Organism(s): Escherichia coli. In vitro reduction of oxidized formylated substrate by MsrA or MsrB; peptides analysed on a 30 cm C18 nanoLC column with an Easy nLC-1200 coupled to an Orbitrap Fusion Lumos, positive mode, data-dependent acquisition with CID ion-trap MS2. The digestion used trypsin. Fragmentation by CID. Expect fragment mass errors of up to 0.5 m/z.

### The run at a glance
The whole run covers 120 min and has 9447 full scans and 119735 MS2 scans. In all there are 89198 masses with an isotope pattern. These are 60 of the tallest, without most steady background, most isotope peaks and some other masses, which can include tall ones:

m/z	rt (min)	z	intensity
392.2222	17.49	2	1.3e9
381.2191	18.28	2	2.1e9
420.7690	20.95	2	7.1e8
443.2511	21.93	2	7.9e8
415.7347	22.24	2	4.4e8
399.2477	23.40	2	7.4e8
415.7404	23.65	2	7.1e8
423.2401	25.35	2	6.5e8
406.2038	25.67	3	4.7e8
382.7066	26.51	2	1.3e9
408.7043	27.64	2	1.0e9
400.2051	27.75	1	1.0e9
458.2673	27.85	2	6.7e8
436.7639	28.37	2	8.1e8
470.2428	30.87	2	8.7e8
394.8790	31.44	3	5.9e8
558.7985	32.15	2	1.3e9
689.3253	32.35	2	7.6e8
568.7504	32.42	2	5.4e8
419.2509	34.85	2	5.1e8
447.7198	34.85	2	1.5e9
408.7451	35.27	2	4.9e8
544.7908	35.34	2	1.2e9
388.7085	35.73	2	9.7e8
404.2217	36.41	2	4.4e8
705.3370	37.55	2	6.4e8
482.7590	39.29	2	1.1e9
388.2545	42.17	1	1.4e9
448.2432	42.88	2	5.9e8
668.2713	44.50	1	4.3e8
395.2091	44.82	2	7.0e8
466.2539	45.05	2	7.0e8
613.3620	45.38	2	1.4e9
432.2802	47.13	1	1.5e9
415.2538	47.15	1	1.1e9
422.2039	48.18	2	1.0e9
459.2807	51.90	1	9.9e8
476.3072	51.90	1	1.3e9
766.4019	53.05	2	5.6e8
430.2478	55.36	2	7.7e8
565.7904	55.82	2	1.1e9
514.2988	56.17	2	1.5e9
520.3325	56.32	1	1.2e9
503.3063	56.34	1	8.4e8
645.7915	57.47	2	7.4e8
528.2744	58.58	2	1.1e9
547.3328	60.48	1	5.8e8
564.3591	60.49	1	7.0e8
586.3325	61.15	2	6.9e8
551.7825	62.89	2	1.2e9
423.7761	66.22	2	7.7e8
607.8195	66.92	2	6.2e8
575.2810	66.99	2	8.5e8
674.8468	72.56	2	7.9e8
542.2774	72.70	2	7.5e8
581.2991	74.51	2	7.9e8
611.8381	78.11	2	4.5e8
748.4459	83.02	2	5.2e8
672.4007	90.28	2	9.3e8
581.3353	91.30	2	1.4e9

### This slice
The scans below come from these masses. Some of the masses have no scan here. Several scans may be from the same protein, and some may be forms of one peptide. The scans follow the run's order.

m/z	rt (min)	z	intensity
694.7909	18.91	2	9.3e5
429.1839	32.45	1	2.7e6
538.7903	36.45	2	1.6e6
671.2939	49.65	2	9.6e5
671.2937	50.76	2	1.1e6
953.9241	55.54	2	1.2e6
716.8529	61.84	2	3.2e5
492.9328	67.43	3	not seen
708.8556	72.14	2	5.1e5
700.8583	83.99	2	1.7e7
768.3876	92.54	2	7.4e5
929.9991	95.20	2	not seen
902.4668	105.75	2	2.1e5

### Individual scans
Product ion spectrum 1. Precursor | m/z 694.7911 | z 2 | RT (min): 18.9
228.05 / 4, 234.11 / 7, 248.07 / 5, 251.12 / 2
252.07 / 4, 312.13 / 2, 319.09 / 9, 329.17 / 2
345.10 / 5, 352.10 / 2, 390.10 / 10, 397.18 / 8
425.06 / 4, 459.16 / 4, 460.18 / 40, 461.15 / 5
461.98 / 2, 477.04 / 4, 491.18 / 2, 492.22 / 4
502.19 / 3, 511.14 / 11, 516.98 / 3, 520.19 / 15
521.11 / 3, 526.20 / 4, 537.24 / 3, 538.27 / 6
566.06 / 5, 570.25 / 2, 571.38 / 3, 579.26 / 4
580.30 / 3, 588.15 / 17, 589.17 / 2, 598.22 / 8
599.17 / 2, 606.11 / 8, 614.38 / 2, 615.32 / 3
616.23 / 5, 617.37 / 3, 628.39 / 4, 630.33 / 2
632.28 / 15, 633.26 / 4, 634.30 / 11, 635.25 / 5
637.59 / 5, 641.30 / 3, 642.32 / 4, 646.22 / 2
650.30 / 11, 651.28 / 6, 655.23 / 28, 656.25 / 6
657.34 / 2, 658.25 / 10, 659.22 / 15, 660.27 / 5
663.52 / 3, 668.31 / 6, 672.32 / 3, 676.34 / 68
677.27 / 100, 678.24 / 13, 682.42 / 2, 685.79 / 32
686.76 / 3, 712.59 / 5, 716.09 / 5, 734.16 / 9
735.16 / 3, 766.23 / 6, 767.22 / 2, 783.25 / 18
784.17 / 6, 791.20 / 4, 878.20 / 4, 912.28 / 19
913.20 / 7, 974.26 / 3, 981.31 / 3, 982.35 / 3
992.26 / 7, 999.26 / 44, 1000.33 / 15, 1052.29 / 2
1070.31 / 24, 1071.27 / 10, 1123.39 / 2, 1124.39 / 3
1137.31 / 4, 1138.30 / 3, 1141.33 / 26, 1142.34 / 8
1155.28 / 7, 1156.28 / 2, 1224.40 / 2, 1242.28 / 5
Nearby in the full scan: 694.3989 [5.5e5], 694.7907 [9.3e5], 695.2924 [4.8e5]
Peak labels: 234.11 -> y2, 397.18 -> y3, 511.14 -> y4, 598.22 -> y5, 655.23 -> y6, 783.25 -> y7, 912.28 -> y8, 999.26 -> y9, 1070.31 -> y10, 1141.33 -> y11, 248.07 -> b2, 319.09 -> b3, 390.10 -> b4, 477.04 -> b5, 606.11 -> b6, 734.16 -> b7, 791.20 -> b8, 878.20 -> b9, 992.26 -> b10, 1155.28 -> b11, 1242.28 -> b12, 766.23 -> y7-NH3, 981.31 -> y9-H2O, 982.35 -> y9-NH3, 1052.29 -> y10-H2O, 1123.39 -> y11-H2O, 1124.39 -> y11-NH3, 459.16 -> b5-H2O, 588.15 -> b6-H2O, 716.09 -> b7-H2O, 974.26 -> b10-H2O, 1137.31 -> b11-H2O, 1224.40 -> b12-H2O, 685.79 -> prec-H2O(2+), 589.17 -> b6-H2O iso1, 599.17 -> y5 iso1, 656.25 -> y6 iso1, 735.16 -> b7 iso1, 767.22 -> y7-NH3 iso1, 784.17 -> y7 iso1, 913.20 -> y8 iso1, 1000.33 -> y9 iso1, 1071.27 -> y10 iso1, 1142.34 -> y11 iso1, 1156.28 -> b11 iso1
Top hit: SC(+57.02)AASEQGSNYSK (confident, 99%)
Source protein: Dipeptide-binding protein (dppA, P23847)

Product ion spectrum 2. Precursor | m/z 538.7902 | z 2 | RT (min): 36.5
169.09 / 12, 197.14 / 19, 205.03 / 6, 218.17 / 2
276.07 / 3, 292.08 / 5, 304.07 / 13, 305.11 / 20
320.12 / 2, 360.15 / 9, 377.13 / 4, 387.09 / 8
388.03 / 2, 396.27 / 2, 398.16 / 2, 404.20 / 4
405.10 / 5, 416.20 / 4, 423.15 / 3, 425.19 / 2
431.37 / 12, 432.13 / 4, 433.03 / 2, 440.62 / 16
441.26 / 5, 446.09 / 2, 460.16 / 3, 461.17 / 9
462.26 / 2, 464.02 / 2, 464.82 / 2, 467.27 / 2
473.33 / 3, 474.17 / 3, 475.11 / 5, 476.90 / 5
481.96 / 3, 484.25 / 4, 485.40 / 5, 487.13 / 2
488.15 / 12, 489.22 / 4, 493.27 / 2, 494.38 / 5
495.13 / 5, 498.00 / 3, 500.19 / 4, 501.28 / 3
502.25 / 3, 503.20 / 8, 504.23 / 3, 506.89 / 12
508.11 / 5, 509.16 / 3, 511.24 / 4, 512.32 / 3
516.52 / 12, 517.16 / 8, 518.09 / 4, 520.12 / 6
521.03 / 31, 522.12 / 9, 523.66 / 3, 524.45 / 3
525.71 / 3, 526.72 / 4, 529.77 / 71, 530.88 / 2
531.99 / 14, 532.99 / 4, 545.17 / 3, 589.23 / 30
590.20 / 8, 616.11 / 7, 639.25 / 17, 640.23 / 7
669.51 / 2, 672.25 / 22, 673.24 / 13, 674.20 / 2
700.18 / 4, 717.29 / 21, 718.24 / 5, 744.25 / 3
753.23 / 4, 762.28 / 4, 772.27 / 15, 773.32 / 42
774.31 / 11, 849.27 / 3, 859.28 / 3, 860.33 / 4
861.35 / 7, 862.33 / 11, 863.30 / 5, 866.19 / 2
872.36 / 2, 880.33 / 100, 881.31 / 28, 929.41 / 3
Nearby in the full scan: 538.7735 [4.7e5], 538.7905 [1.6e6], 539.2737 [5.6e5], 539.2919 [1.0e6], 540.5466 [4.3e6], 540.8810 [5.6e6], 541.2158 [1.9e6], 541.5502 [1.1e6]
Peak labels: 305.11 -> y3, 404.20 -> y4, 461.17 -> y5, 589.23 -> y7, 717.29 -> y8, 880.33 -> y9, 440.62 -> y9(2+), 197.14 -> b2, 360.15 -> b3, 488.15 -> b4, 545.17 -> b5, 772.27 -> b8, 859.28 -> b9, 387.09 -> y4-NH3, 862.33 -> y9-H2O, 169.09 -> a2, 460.16 -> a4, 517.16 -> a5, 529.77 -> prec-H2O(2+), 388.03 -> y4-NH3 iso1, 462.26 -> y5 iso1, 489.22 -> b4 iso1, 590.20 -> y7 iso1, 718.24 -> y8 iso1, 881.31 -> y9 iso1
Top hit: (+26.02)-AVYQGAGVSAK (leaning, 80%)
Source protein: Dipeptide-binding protein (dppA, P23847), if the peptide is right

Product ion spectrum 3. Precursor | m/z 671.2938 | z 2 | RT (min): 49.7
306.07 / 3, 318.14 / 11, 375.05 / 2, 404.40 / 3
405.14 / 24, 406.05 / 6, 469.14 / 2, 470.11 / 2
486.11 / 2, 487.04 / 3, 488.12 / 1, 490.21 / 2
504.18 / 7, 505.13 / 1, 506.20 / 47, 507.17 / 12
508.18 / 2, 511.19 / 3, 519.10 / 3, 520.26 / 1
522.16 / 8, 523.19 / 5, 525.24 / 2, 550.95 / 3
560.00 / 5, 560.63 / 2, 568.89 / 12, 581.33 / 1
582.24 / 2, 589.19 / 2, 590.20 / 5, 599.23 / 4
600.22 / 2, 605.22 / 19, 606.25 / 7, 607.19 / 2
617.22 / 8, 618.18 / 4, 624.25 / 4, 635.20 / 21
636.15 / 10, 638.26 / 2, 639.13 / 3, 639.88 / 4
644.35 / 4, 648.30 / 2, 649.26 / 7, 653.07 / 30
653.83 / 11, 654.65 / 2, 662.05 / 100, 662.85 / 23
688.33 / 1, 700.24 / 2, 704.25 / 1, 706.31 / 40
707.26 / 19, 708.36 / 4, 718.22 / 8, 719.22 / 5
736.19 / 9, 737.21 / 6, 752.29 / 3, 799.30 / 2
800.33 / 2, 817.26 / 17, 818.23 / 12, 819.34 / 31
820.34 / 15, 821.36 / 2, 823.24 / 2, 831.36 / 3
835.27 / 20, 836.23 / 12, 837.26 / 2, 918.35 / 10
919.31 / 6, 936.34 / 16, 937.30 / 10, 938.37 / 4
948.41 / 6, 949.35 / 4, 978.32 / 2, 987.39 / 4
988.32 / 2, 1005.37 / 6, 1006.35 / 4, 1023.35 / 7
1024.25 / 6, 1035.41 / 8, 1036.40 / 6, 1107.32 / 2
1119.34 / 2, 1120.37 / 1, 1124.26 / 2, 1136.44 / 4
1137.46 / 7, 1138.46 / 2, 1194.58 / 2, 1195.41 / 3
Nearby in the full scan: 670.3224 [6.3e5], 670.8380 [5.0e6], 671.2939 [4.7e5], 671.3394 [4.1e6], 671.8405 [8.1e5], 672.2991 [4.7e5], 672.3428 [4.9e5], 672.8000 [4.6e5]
Peak labels: 404.40 -> y3, 590.20 -> y5, 718.22 -> y6, 831.36 -> y7, 511.19 -> b4, 624.25 -> b5, 752.29 -> b6, 823.24 -> b7, 1195.41 -> b10, 700.24 -> y6-H2O, 662.05 -> prec-H2O(2+), 719.22 -> y6 iso1
Top hit: M(+31.99)AEM(+15.99)IQADWAK (leaning, 75%)
Source protein: Dipeptide-binding protein (dppA, P23847), if the peptide is right

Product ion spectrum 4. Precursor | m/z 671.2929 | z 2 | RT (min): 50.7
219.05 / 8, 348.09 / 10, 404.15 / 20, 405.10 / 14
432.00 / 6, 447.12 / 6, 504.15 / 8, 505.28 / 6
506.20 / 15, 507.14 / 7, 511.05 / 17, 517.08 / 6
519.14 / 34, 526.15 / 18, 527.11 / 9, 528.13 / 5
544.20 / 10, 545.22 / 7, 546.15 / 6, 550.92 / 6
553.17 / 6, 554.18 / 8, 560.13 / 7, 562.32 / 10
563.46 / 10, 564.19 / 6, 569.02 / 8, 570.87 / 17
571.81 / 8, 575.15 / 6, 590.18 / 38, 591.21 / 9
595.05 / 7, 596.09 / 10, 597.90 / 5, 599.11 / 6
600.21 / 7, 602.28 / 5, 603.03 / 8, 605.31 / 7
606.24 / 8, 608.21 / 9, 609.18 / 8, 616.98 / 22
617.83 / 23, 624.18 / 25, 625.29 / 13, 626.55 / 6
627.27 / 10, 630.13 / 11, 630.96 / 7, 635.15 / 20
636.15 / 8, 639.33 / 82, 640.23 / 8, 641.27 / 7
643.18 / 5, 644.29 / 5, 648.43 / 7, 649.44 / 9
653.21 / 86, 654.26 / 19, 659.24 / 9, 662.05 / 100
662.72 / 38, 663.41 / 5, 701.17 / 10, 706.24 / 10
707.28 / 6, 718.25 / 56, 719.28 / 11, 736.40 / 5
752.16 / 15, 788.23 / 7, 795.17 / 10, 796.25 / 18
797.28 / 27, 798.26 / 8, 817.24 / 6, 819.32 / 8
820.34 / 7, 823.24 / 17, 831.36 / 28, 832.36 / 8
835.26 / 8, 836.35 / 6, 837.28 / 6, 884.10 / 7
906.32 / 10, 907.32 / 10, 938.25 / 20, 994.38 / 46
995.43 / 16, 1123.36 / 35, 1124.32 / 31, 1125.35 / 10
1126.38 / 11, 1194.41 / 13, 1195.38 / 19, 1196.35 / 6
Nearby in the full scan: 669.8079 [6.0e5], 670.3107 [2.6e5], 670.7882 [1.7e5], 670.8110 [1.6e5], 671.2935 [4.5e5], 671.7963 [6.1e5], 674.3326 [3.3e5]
Peak labels: 404.15 -> y3, 519.14 -> y4, 590.18 -> y5, 718.25 -> y6, 831.36 -> y7, 994.38 -> y8, 1123.36 -> y9, 562.32 -> y9(2+), 1194.41 -> y10, 219.05 -> b2, 348.09 -> b3, 511.05 -> b4, 624.18 -> b5, 752.16 -> b6, 823.24 -> b7, 938.25 -> b8, 1195.38 -> b10, 606.24 -> b5-H2O, 662.05 -> prec-H2O(2+), 591.21 -> y5 iso1, 625.29 -> b5 iso1, 719.28 -> y6 iso1, 832.36 -> y7 iso1, 995.43 -> y8 iso1, 1196.35 -> b10 iso1
Top hit: M(+15.99)AEM(+31.99)IQADWAK (fairly confident, 90%)
Source protein: Dipeptide-binding protein (dppA, P23847)

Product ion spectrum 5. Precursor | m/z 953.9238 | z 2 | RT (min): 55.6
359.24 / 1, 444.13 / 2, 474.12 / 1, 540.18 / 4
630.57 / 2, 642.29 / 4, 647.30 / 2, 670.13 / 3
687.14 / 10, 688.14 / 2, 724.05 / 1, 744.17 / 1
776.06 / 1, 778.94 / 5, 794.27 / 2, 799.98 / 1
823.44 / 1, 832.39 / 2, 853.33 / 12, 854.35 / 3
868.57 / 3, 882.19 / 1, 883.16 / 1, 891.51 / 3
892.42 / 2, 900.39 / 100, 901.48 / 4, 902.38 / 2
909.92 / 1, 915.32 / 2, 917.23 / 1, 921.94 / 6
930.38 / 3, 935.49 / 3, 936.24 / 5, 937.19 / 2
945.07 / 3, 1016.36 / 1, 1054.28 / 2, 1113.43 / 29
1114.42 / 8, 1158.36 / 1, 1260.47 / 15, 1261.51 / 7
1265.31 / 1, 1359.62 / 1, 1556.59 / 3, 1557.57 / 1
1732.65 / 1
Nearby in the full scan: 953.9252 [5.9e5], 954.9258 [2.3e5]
Peak labels: 474.12 -> y4, 642.29 -> y6, 853.33 -> y8, 1113.43 -> y10, 1054.28 -> b8, 1732.65 -> b15, 945.07 -> prec-H2O(2+), 854.35 -> y8 iso1, 1114.42 -> y10 iso1
Top hit: NEC(+57.02)QVM(+31.99)PYPNPADIAR (fairly confident, 90%)
Source protein: Dipeptide-binding protein (dppA, P23847)

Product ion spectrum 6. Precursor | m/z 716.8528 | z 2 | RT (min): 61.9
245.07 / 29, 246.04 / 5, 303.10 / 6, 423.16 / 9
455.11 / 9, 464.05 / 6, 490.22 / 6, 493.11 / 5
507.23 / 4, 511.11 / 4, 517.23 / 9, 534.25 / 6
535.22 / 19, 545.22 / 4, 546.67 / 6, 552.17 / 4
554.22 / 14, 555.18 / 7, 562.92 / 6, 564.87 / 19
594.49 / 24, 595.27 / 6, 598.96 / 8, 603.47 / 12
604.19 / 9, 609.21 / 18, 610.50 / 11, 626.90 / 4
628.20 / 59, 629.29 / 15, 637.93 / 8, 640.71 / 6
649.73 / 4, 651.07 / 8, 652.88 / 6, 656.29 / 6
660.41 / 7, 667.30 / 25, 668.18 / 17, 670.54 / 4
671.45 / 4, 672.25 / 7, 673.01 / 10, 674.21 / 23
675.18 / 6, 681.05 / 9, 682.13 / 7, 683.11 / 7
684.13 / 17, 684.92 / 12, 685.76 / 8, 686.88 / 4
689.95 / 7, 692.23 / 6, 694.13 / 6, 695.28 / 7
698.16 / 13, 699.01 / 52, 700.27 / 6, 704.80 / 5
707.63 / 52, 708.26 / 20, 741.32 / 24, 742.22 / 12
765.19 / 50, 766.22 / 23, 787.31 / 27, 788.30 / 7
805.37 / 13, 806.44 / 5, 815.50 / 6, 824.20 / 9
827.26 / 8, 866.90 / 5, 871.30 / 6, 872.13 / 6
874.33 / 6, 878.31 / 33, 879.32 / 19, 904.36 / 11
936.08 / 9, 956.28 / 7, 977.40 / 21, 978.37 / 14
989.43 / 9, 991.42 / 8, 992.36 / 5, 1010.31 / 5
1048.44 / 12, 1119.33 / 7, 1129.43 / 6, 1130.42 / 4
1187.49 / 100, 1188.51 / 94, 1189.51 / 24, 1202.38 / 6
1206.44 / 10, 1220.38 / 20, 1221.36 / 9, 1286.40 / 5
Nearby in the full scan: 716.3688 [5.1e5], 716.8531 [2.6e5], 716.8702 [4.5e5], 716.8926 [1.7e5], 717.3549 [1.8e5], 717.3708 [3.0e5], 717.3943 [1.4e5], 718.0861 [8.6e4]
Peak labels: 423.16 -> y3, 552.17 -> y4, 609.21 -> y5, 827.26 -> y6, 1220.38 -> y9, 660.41 -> y10(2+), 824.20 -> b6, 1010.31 -> b8, 534.25 -> y4-H2O, 535.22 -> y4-NH3, 707.63 -> prec-H2O(2+), 1221.36 -> y9 iso1
Top hit: IVTYEW(+31.99)GEYLK (tentative, 40%)
Source protein: Dipeptide-binding protein (dppA, P23847), if the peptide is right

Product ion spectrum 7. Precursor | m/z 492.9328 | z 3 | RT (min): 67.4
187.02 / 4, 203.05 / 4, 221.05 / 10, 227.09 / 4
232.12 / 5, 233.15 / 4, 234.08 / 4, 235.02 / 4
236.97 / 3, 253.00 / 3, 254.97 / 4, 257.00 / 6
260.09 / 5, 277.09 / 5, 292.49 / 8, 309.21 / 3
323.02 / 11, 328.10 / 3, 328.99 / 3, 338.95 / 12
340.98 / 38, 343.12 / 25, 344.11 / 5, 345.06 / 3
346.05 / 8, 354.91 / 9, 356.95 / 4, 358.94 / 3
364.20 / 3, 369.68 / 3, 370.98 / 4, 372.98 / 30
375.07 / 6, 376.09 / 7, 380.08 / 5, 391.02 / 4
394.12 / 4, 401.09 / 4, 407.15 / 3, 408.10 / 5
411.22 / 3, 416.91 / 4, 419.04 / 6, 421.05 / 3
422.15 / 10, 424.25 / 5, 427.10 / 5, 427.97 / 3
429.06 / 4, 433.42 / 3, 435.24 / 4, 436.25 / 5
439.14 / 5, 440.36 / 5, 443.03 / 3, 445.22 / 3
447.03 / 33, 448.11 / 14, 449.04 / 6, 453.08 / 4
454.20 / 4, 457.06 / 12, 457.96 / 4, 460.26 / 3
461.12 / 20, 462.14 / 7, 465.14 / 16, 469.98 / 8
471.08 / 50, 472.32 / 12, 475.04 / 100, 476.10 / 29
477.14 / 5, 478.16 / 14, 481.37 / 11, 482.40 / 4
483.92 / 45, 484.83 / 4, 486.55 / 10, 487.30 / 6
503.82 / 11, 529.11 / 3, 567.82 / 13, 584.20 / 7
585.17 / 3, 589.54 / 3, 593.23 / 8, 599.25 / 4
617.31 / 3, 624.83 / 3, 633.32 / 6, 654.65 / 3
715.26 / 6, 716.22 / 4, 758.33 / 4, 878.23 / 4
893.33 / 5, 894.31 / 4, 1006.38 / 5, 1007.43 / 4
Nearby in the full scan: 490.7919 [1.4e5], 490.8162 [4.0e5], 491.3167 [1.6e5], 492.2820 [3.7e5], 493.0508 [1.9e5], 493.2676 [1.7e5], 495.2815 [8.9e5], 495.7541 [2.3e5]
Peak labels: 343.12 -> y3, 893.33 -> b7, 447.03 -> b7(2+), 1006.38 -> b8, 503.82 -> b8(2+), 567.82 -> b9(2+), 471.08 -> y4 or y8(2+), 894.31 -> b7 iso1, 1007.43 -> b8 iso1
Top hit: YKPFEDLIQPAR (fairly confident, 95%)
Source protein: Dipeptide-binding protein (dppA, P23847)

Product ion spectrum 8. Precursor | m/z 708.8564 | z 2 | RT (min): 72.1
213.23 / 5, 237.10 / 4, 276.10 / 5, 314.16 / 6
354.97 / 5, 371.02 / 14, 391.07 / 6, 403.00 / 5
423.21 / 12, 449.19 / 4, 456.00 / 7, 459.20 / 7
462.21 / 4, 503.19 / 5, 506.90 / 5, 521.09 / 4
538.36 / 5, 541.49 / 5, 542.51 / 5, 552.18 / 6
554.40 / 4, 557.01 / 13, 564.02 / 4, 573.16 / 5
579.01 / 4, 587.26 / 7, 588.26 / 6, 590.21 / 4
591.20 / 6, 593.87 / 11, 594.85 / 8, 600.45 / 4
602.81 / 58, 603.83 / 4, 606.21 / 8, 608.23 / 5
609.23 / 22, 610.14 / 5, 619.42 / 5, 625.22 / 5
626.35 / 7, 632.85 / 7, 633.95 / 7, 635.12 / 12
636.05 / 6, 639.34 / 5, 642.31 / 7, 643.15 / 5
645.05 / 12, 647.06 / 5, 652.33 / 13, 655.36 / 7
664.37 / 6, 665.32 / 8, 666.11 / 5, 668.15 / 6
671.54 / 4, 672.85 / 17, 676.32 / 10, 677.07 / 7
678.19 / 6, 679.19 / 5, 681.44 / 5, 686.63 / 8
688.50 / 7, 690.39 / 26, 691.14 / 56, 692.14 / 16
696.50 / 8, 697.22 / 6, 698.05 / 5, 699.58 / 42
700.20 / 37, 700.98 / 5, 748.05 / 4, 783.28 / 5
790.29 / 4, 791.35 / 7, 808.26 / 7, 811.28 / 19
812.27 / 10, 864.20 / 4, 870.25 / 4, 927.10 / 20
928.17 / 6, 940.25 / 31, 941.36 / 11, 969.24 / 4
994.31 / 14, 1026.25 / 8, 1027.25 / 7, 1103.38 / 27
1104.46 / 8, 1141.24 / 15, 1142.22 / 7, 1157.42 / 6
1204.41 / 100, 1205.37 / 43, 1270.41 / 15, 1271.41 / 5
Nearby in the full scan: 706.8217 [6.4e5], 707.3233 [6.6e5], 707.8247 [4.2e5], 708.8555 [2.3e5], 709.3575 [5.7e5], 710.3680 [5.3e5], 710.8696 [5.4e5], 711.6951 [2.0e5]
Peak labels: 423.21 -> y3, 552.18 -> y4, 609.23 -> y5, 811.28 -> y6, 940.25 -> y7, 1103.38 -> y8, 1204.41 -> y9, 602.81 -> y9(2+), 652.33 -> y10(2+), 314.16 -> b3, 606.21 -> b5, 808.26 -> b6, 994.31 -> b8, 1157.42 -> b9, 1270.41 -> b10, 591.20 -> y5-H2O, 593.87 -> y9-H2O(2+), 459.20 -> b4-H2O, 790.29 -> b6-H2O, 449.19 -> a4, 699.58 -> prec-H2O(2+), 610.14 -> y5 iso1, 812.27 -> y6 iso1, 941.36 -> y7 iso1, 1104.46 -> y8 iso1, 1205.37 -> y9 iso1, 1271.41 -> b10 iso1
Top hit: IVTYEW(+15.99)GEYLK (fairly confident, 90%)
Source protein: Dipeptide-binding protein (dppA, P23847)

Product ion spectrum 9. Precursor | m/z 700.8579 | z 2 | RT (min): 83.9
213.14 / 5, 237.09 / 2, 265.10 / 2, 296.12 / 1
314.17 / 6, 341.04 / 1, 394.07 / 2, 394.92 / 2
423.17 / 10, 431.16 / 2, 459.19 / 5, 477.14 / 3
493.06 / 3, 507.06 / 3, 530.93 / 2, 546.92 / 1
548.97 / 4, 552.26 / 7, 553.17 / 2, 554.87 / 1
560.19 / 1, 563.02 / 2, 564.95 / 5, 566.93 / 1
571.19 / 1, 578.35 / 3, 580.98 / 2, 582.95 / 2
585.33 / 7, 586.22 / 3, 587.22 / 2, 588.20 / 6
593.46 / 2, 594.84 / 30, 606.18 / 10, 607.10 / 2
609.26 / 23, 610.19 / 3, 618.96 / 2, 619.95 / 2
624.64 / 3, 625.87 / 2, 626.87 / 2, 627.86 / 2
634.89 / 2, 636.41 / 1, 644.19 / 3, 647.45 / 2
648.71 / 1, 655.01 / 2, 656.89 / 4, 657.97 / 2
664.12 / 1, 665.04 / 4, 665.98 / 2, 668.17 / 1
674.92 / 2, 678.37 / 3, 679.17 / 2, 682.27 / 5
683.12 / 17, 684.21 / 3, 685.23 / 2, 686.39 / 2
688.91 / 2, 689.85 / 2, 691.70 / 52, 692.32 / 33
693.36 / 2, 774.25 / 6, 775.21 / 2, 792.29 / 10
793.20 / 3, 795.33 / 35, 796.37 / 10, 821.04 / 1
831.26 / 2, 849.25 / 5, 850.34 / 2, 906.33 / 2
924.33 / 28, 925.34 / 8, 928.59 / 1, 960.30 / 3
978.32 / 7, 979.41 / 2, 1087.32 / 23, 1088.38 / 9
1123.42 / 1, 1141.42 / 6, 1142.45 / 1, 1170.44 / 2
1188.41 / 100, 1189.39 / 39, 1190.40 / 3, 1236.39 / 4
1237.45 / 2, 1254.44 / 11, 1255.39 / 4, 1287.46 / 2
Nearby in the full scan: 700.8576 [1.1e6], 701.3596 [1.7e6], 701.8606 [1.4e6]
Compared with scan 8, this peptide measures about 16.00 Da lighter. Recurring here: scan 8's b3, b5, y3, y4 and y5. Shifted by that mass: that scan's b6 to 792.29, b8 to 978.32, b9 to 1141.42, b10 to 1254.44, y6 to 795.33.
Peak labels: 423.17 -> y3, 552.26 -> y4, 609.26 -> y5, 795.33 -> y6, 924.33 -> y7, 1087.32 -> y8, 1188.41 -> y9, 594.84 -> y9(2+), 1287.46 -> y10, 644.19 -> y10(2+), 213.14 -> b2, 314.17 -> b3, 477.14 -> b4, 606.18 -> b5, 792.29 -> b6, 849.25 -> b7, 978.32 -> b8, 1141.42 -> b9, 1254.44 -> b10, 459.19 -> b4-H2O, 588.20 -> b5-H2O, 774.25 -> b6-H2O, 960.30 -> b8-H2O, 691.70 -> prec-H2O(2+), 553.17 -> y4 iso1, 607.10 -> b5 iso1, 610.19 -> y5 iso1, 775.21 -> b6-H2O iso1, 793.20 -> b6 iso1, 796.37 -> y6 iso1, 850.34 -> b7 iso1, 925.34 -> y7 iso1, 979.41 -> b8 iso1, 1088.38 -> y8 iso1, 1142.45 -> b9 iso1, 1189.39 -> y9 iso1, 1255.39 -> b10 iso1
Top hit: IVTYEWGEYLK (confident, 99%)
Source protein: Dipeptide-binding protein (dppA, P23847)

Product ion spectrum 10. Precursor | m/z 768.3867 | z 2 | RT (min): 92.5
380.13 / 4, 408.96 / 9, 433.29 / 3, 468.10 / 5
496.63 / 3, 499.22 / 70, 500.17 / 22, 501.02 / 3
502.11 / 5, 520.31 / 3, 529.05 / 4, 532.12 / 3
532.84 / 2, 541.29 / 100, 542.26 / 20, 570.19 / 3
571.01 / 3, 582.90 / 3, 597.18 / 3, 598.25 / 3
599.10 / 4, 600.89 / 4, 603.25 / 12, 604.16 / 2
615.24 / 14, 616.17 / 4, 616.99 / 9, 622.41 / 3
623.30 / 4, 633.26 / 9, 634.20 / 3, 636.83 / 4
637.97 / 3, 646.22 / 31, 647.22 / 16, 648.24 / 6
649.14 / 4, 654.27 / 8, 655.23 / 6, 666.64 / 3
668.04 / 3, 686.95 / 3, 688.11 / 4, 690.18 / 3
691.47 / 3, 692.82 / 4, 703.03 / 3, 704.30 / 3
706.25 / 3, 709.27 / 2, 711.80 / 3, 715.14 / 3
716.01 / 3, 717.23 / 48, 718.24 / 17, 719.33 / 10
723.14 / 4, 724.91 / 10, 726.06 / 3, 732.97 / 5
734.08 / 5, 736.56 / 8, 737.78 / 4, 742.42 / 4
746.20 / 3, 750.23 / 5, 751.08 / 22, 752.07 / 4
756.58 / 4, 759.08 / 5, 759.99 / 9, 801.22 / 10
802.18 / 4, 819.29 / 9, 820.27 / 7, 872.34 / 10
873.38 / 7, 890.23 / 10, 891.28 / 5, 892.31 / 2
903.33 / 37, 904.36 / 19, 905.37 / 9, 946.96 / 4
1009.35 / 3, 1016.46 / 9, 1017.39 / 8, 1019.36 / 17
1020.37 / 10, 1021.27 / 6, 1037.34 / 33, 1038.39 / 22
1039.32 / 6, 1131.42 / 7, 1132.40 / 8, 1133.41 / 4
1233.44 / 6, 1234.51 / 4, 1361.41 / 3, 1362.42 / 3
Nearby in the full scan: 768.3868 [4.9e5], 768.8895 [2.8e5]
Peak labels: 499.22 -> y4, 646.22 -> y5, 717.23 -> y6, 903.33 -> y7, 1016.46 -> y8, 1131.42 -> y9, 633.26 -> b6, 819.29 -> b7, 890.23 -> b8, 1037.34 -> b9, 1233.44 -> b11, 502.11 -> b5-H2O, 615.24 -> b6-H2O, 801.22 -> b7-H2O, 872.34 -> b8-H2O, 1019.36 -> b9-H2O, 1009.35 -> a9, 500.17 -> y4 iso1, 616.17 -> b6-H2O iso1, 634.20 -> b6 iso1, 647.22 -> y5 iso1, 718.24 -> y6 iso1, 802.18 -> b7-H2O iso1, 873.38 -> b8-H2O iso1, 891.28 -> b8 iso1, 904.36 -> y7 iso1, 1020.37 -> b9-H2O iso1, 1038.39 -> b9 iso1, 1234.51 -> b11 iso1
Top hit: GFSIDLWAM(+15.99)PVQR (confident, 99%)
Source protein: Dipeptide-binding protein (dppA, P23847)

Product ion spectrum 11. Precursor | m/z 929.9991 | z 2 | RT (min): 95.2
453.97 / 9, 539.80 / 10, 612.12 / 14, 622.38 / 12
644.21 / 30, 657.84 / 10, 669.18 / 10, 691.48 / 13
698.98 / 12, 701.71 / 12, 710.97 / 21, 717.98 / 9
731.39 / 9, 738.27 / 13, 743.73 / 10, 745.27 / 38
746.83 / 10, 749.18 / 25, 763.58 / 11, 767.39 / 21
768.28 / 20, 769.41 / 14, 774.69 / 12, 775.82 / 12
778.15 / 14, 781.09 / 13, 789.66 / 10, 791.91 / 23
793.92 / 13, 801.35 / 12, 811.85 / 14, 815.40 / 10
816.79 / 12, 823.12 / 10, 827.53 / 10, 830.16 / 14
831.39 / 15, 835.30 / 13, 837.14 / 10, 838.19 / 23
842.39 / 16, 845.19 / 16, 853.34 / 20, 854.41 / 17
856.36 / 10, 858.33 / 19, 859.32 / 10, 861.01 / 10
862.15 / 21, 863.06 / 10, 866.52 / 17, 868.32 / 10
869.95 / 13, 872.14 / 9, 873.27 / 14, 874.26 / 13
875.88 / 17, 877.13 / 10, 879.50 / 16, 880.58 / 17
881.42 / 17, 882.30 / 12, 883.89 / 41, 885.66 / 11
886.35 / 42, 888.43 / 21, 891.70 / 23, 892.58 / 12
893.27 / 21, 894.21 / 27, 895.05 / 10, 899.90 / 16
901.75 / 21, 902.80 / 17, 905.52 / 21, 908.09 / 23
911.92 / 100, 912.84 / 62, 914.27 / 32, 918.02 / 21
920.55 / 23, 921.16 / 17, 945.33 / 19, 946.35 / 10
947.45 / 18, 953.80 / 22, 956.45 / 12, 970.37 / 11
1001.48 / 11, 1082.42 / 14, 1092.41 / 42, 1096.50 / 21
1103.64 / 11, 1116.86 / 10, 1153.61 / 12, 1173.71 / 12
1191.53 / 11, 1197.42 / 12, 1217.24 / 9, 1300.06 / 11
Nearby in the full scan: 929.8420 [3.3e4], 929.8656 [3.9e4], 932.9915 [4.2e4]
Peak labels: 644.21 -> y6, 745.27 -> y7, 858.33 -> y8, 945.33 -> y9, 1092.41 -> y10, 1191.53 -> y11, 453.97 -> b4, 767.39 -> b7, 914.27 -> b8, 1001.48 -> b9, 1096.50 -> b10-H2O, 921.16 -> prec-H2O(2+), 859.32 -> y8 iso1, 946.35 -> y9 iso1
Top hit: PQIDTLVFSITPDASVR (confident, 99%)
Source protein: Dipeptide-binding protein (dppA, P23847)

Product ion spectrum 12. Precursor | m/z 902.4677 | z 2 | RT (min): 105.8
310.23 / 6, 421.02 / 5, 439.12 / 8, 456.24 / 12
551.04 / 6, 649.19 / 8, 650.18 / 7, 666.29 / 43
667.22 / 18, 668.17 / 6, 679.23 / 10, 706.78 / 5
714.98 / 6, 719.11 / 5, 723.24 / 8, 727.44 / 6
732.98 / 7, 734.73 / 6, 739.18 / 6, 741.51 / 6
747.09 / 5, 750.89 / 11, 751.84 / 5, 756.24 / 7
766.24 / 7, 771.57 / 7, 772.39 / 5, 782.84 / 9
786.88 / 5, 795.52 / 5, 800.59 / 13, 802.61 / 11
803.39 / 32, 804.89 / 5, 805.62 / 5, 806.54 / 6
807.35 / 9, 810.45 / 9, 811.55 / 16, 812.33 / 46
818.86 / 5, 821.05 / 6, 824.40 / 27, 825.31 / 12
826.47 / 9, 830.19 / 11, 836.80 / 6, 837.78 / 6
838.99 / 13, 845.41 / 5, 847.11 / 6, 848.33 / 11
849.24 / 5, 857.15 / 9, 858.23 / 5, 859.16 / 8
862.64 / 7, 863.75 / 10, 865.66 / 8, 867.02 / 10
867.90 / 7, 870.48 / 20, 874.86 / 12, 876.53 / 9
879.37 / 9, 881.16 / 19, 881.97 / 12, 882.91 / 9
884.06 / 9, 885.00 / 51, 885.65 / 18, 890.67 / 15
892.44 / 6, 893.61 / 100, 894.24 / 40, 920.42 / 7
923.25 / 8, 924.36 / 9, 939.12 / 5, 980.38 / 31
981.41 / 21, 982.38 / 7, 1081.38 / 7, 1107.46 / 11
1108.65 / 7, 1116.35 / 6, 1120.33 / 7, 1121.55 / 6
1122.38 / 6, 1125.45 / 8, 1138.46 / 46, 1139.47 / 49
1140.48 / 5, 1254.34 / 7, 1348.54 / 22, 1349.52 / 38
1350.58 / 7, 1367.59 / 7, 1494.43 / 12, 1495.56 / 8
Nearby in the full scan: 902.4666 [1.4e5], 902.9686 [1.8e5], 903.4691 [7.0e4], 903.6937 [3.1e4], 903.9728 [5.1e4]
Peak labels: 679.23 -> y5, 923.25 -> y7, 980.38 -> y8, 1081.38 -> y9, 1138.46 -> y10, 1348.54 -> y12, 456.24 -> b4, 666.29 -> b6, 723.24 -> b7, 824.40 -> b8, 1125.45 -> b11, 421.02 -> y3-NH3, 439.12 -> b4-NH3, 649.19 -> b6-NH3, 807.35 -> b8-NH3, 1107.46 -> b11-H2O, 893.61 -> prec-H2O(2+), 894.24 -> prec-NH3(2+), 667.22 -> b6 iso1, 825.31 -> b8 iso1, 981.41 -> y8 iso1, 1108.65 -> b11-H2O iso1
Top hit: LDLNPIGTGPFQLQQY (confident, 99%)
Source protein: Dipeptide-binding protein (dppA, P23847)

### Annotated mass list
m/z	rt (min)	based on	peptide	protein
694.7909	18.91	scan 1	SC(+57.02)AASEQGSNYSK	dppA
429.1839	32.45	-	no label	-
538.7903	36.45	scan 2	(+26.02)-AVYQGAGVSAK (uncertain)	dppA, if the peptide is right
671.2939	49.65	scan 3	M(+31.99)AEM(+15.99)IQADWAK (uncertain)	dppA, if the peptide is right
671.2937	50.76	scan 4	M(+15.99)AEM(+31.99)IQADWAK	dppA
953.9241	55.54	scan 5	NEC(+57.02)QVM(+31.99)PYPNPADIAR	dppA
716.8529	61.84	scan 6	IVTYEW(+31.99)GEYLK (only a guess)	dppA, if the peptide is right
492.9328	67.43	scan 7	YKPFEDLIQPAR	dppA
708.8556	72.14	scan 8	IVTYEW(+15.99)GEYLK	dppA
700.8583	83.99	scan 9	IVTYEWGEYLK	dppA
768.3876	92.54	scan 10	GFSIDLWAM(+15.99)PVQR	dppA
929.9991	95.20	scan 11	PQIDTLVFSITPDASVR	dppA
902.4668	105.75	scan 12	LDLNPIGTGPFQLQQY	dppA

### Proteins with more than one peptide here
- Scans 1, 4, 5, 7, 8, 9, 10, 11 and 12: 8 peptides of Dipeptide-binding protein (dppA, P23847). These scans cover residues 203-218, 237-253, 260-275, 371-383, 392-402, 409-419, 449-461 and 464-475 of its 535 residues. Scans 2, 3 and 6 may belong here too.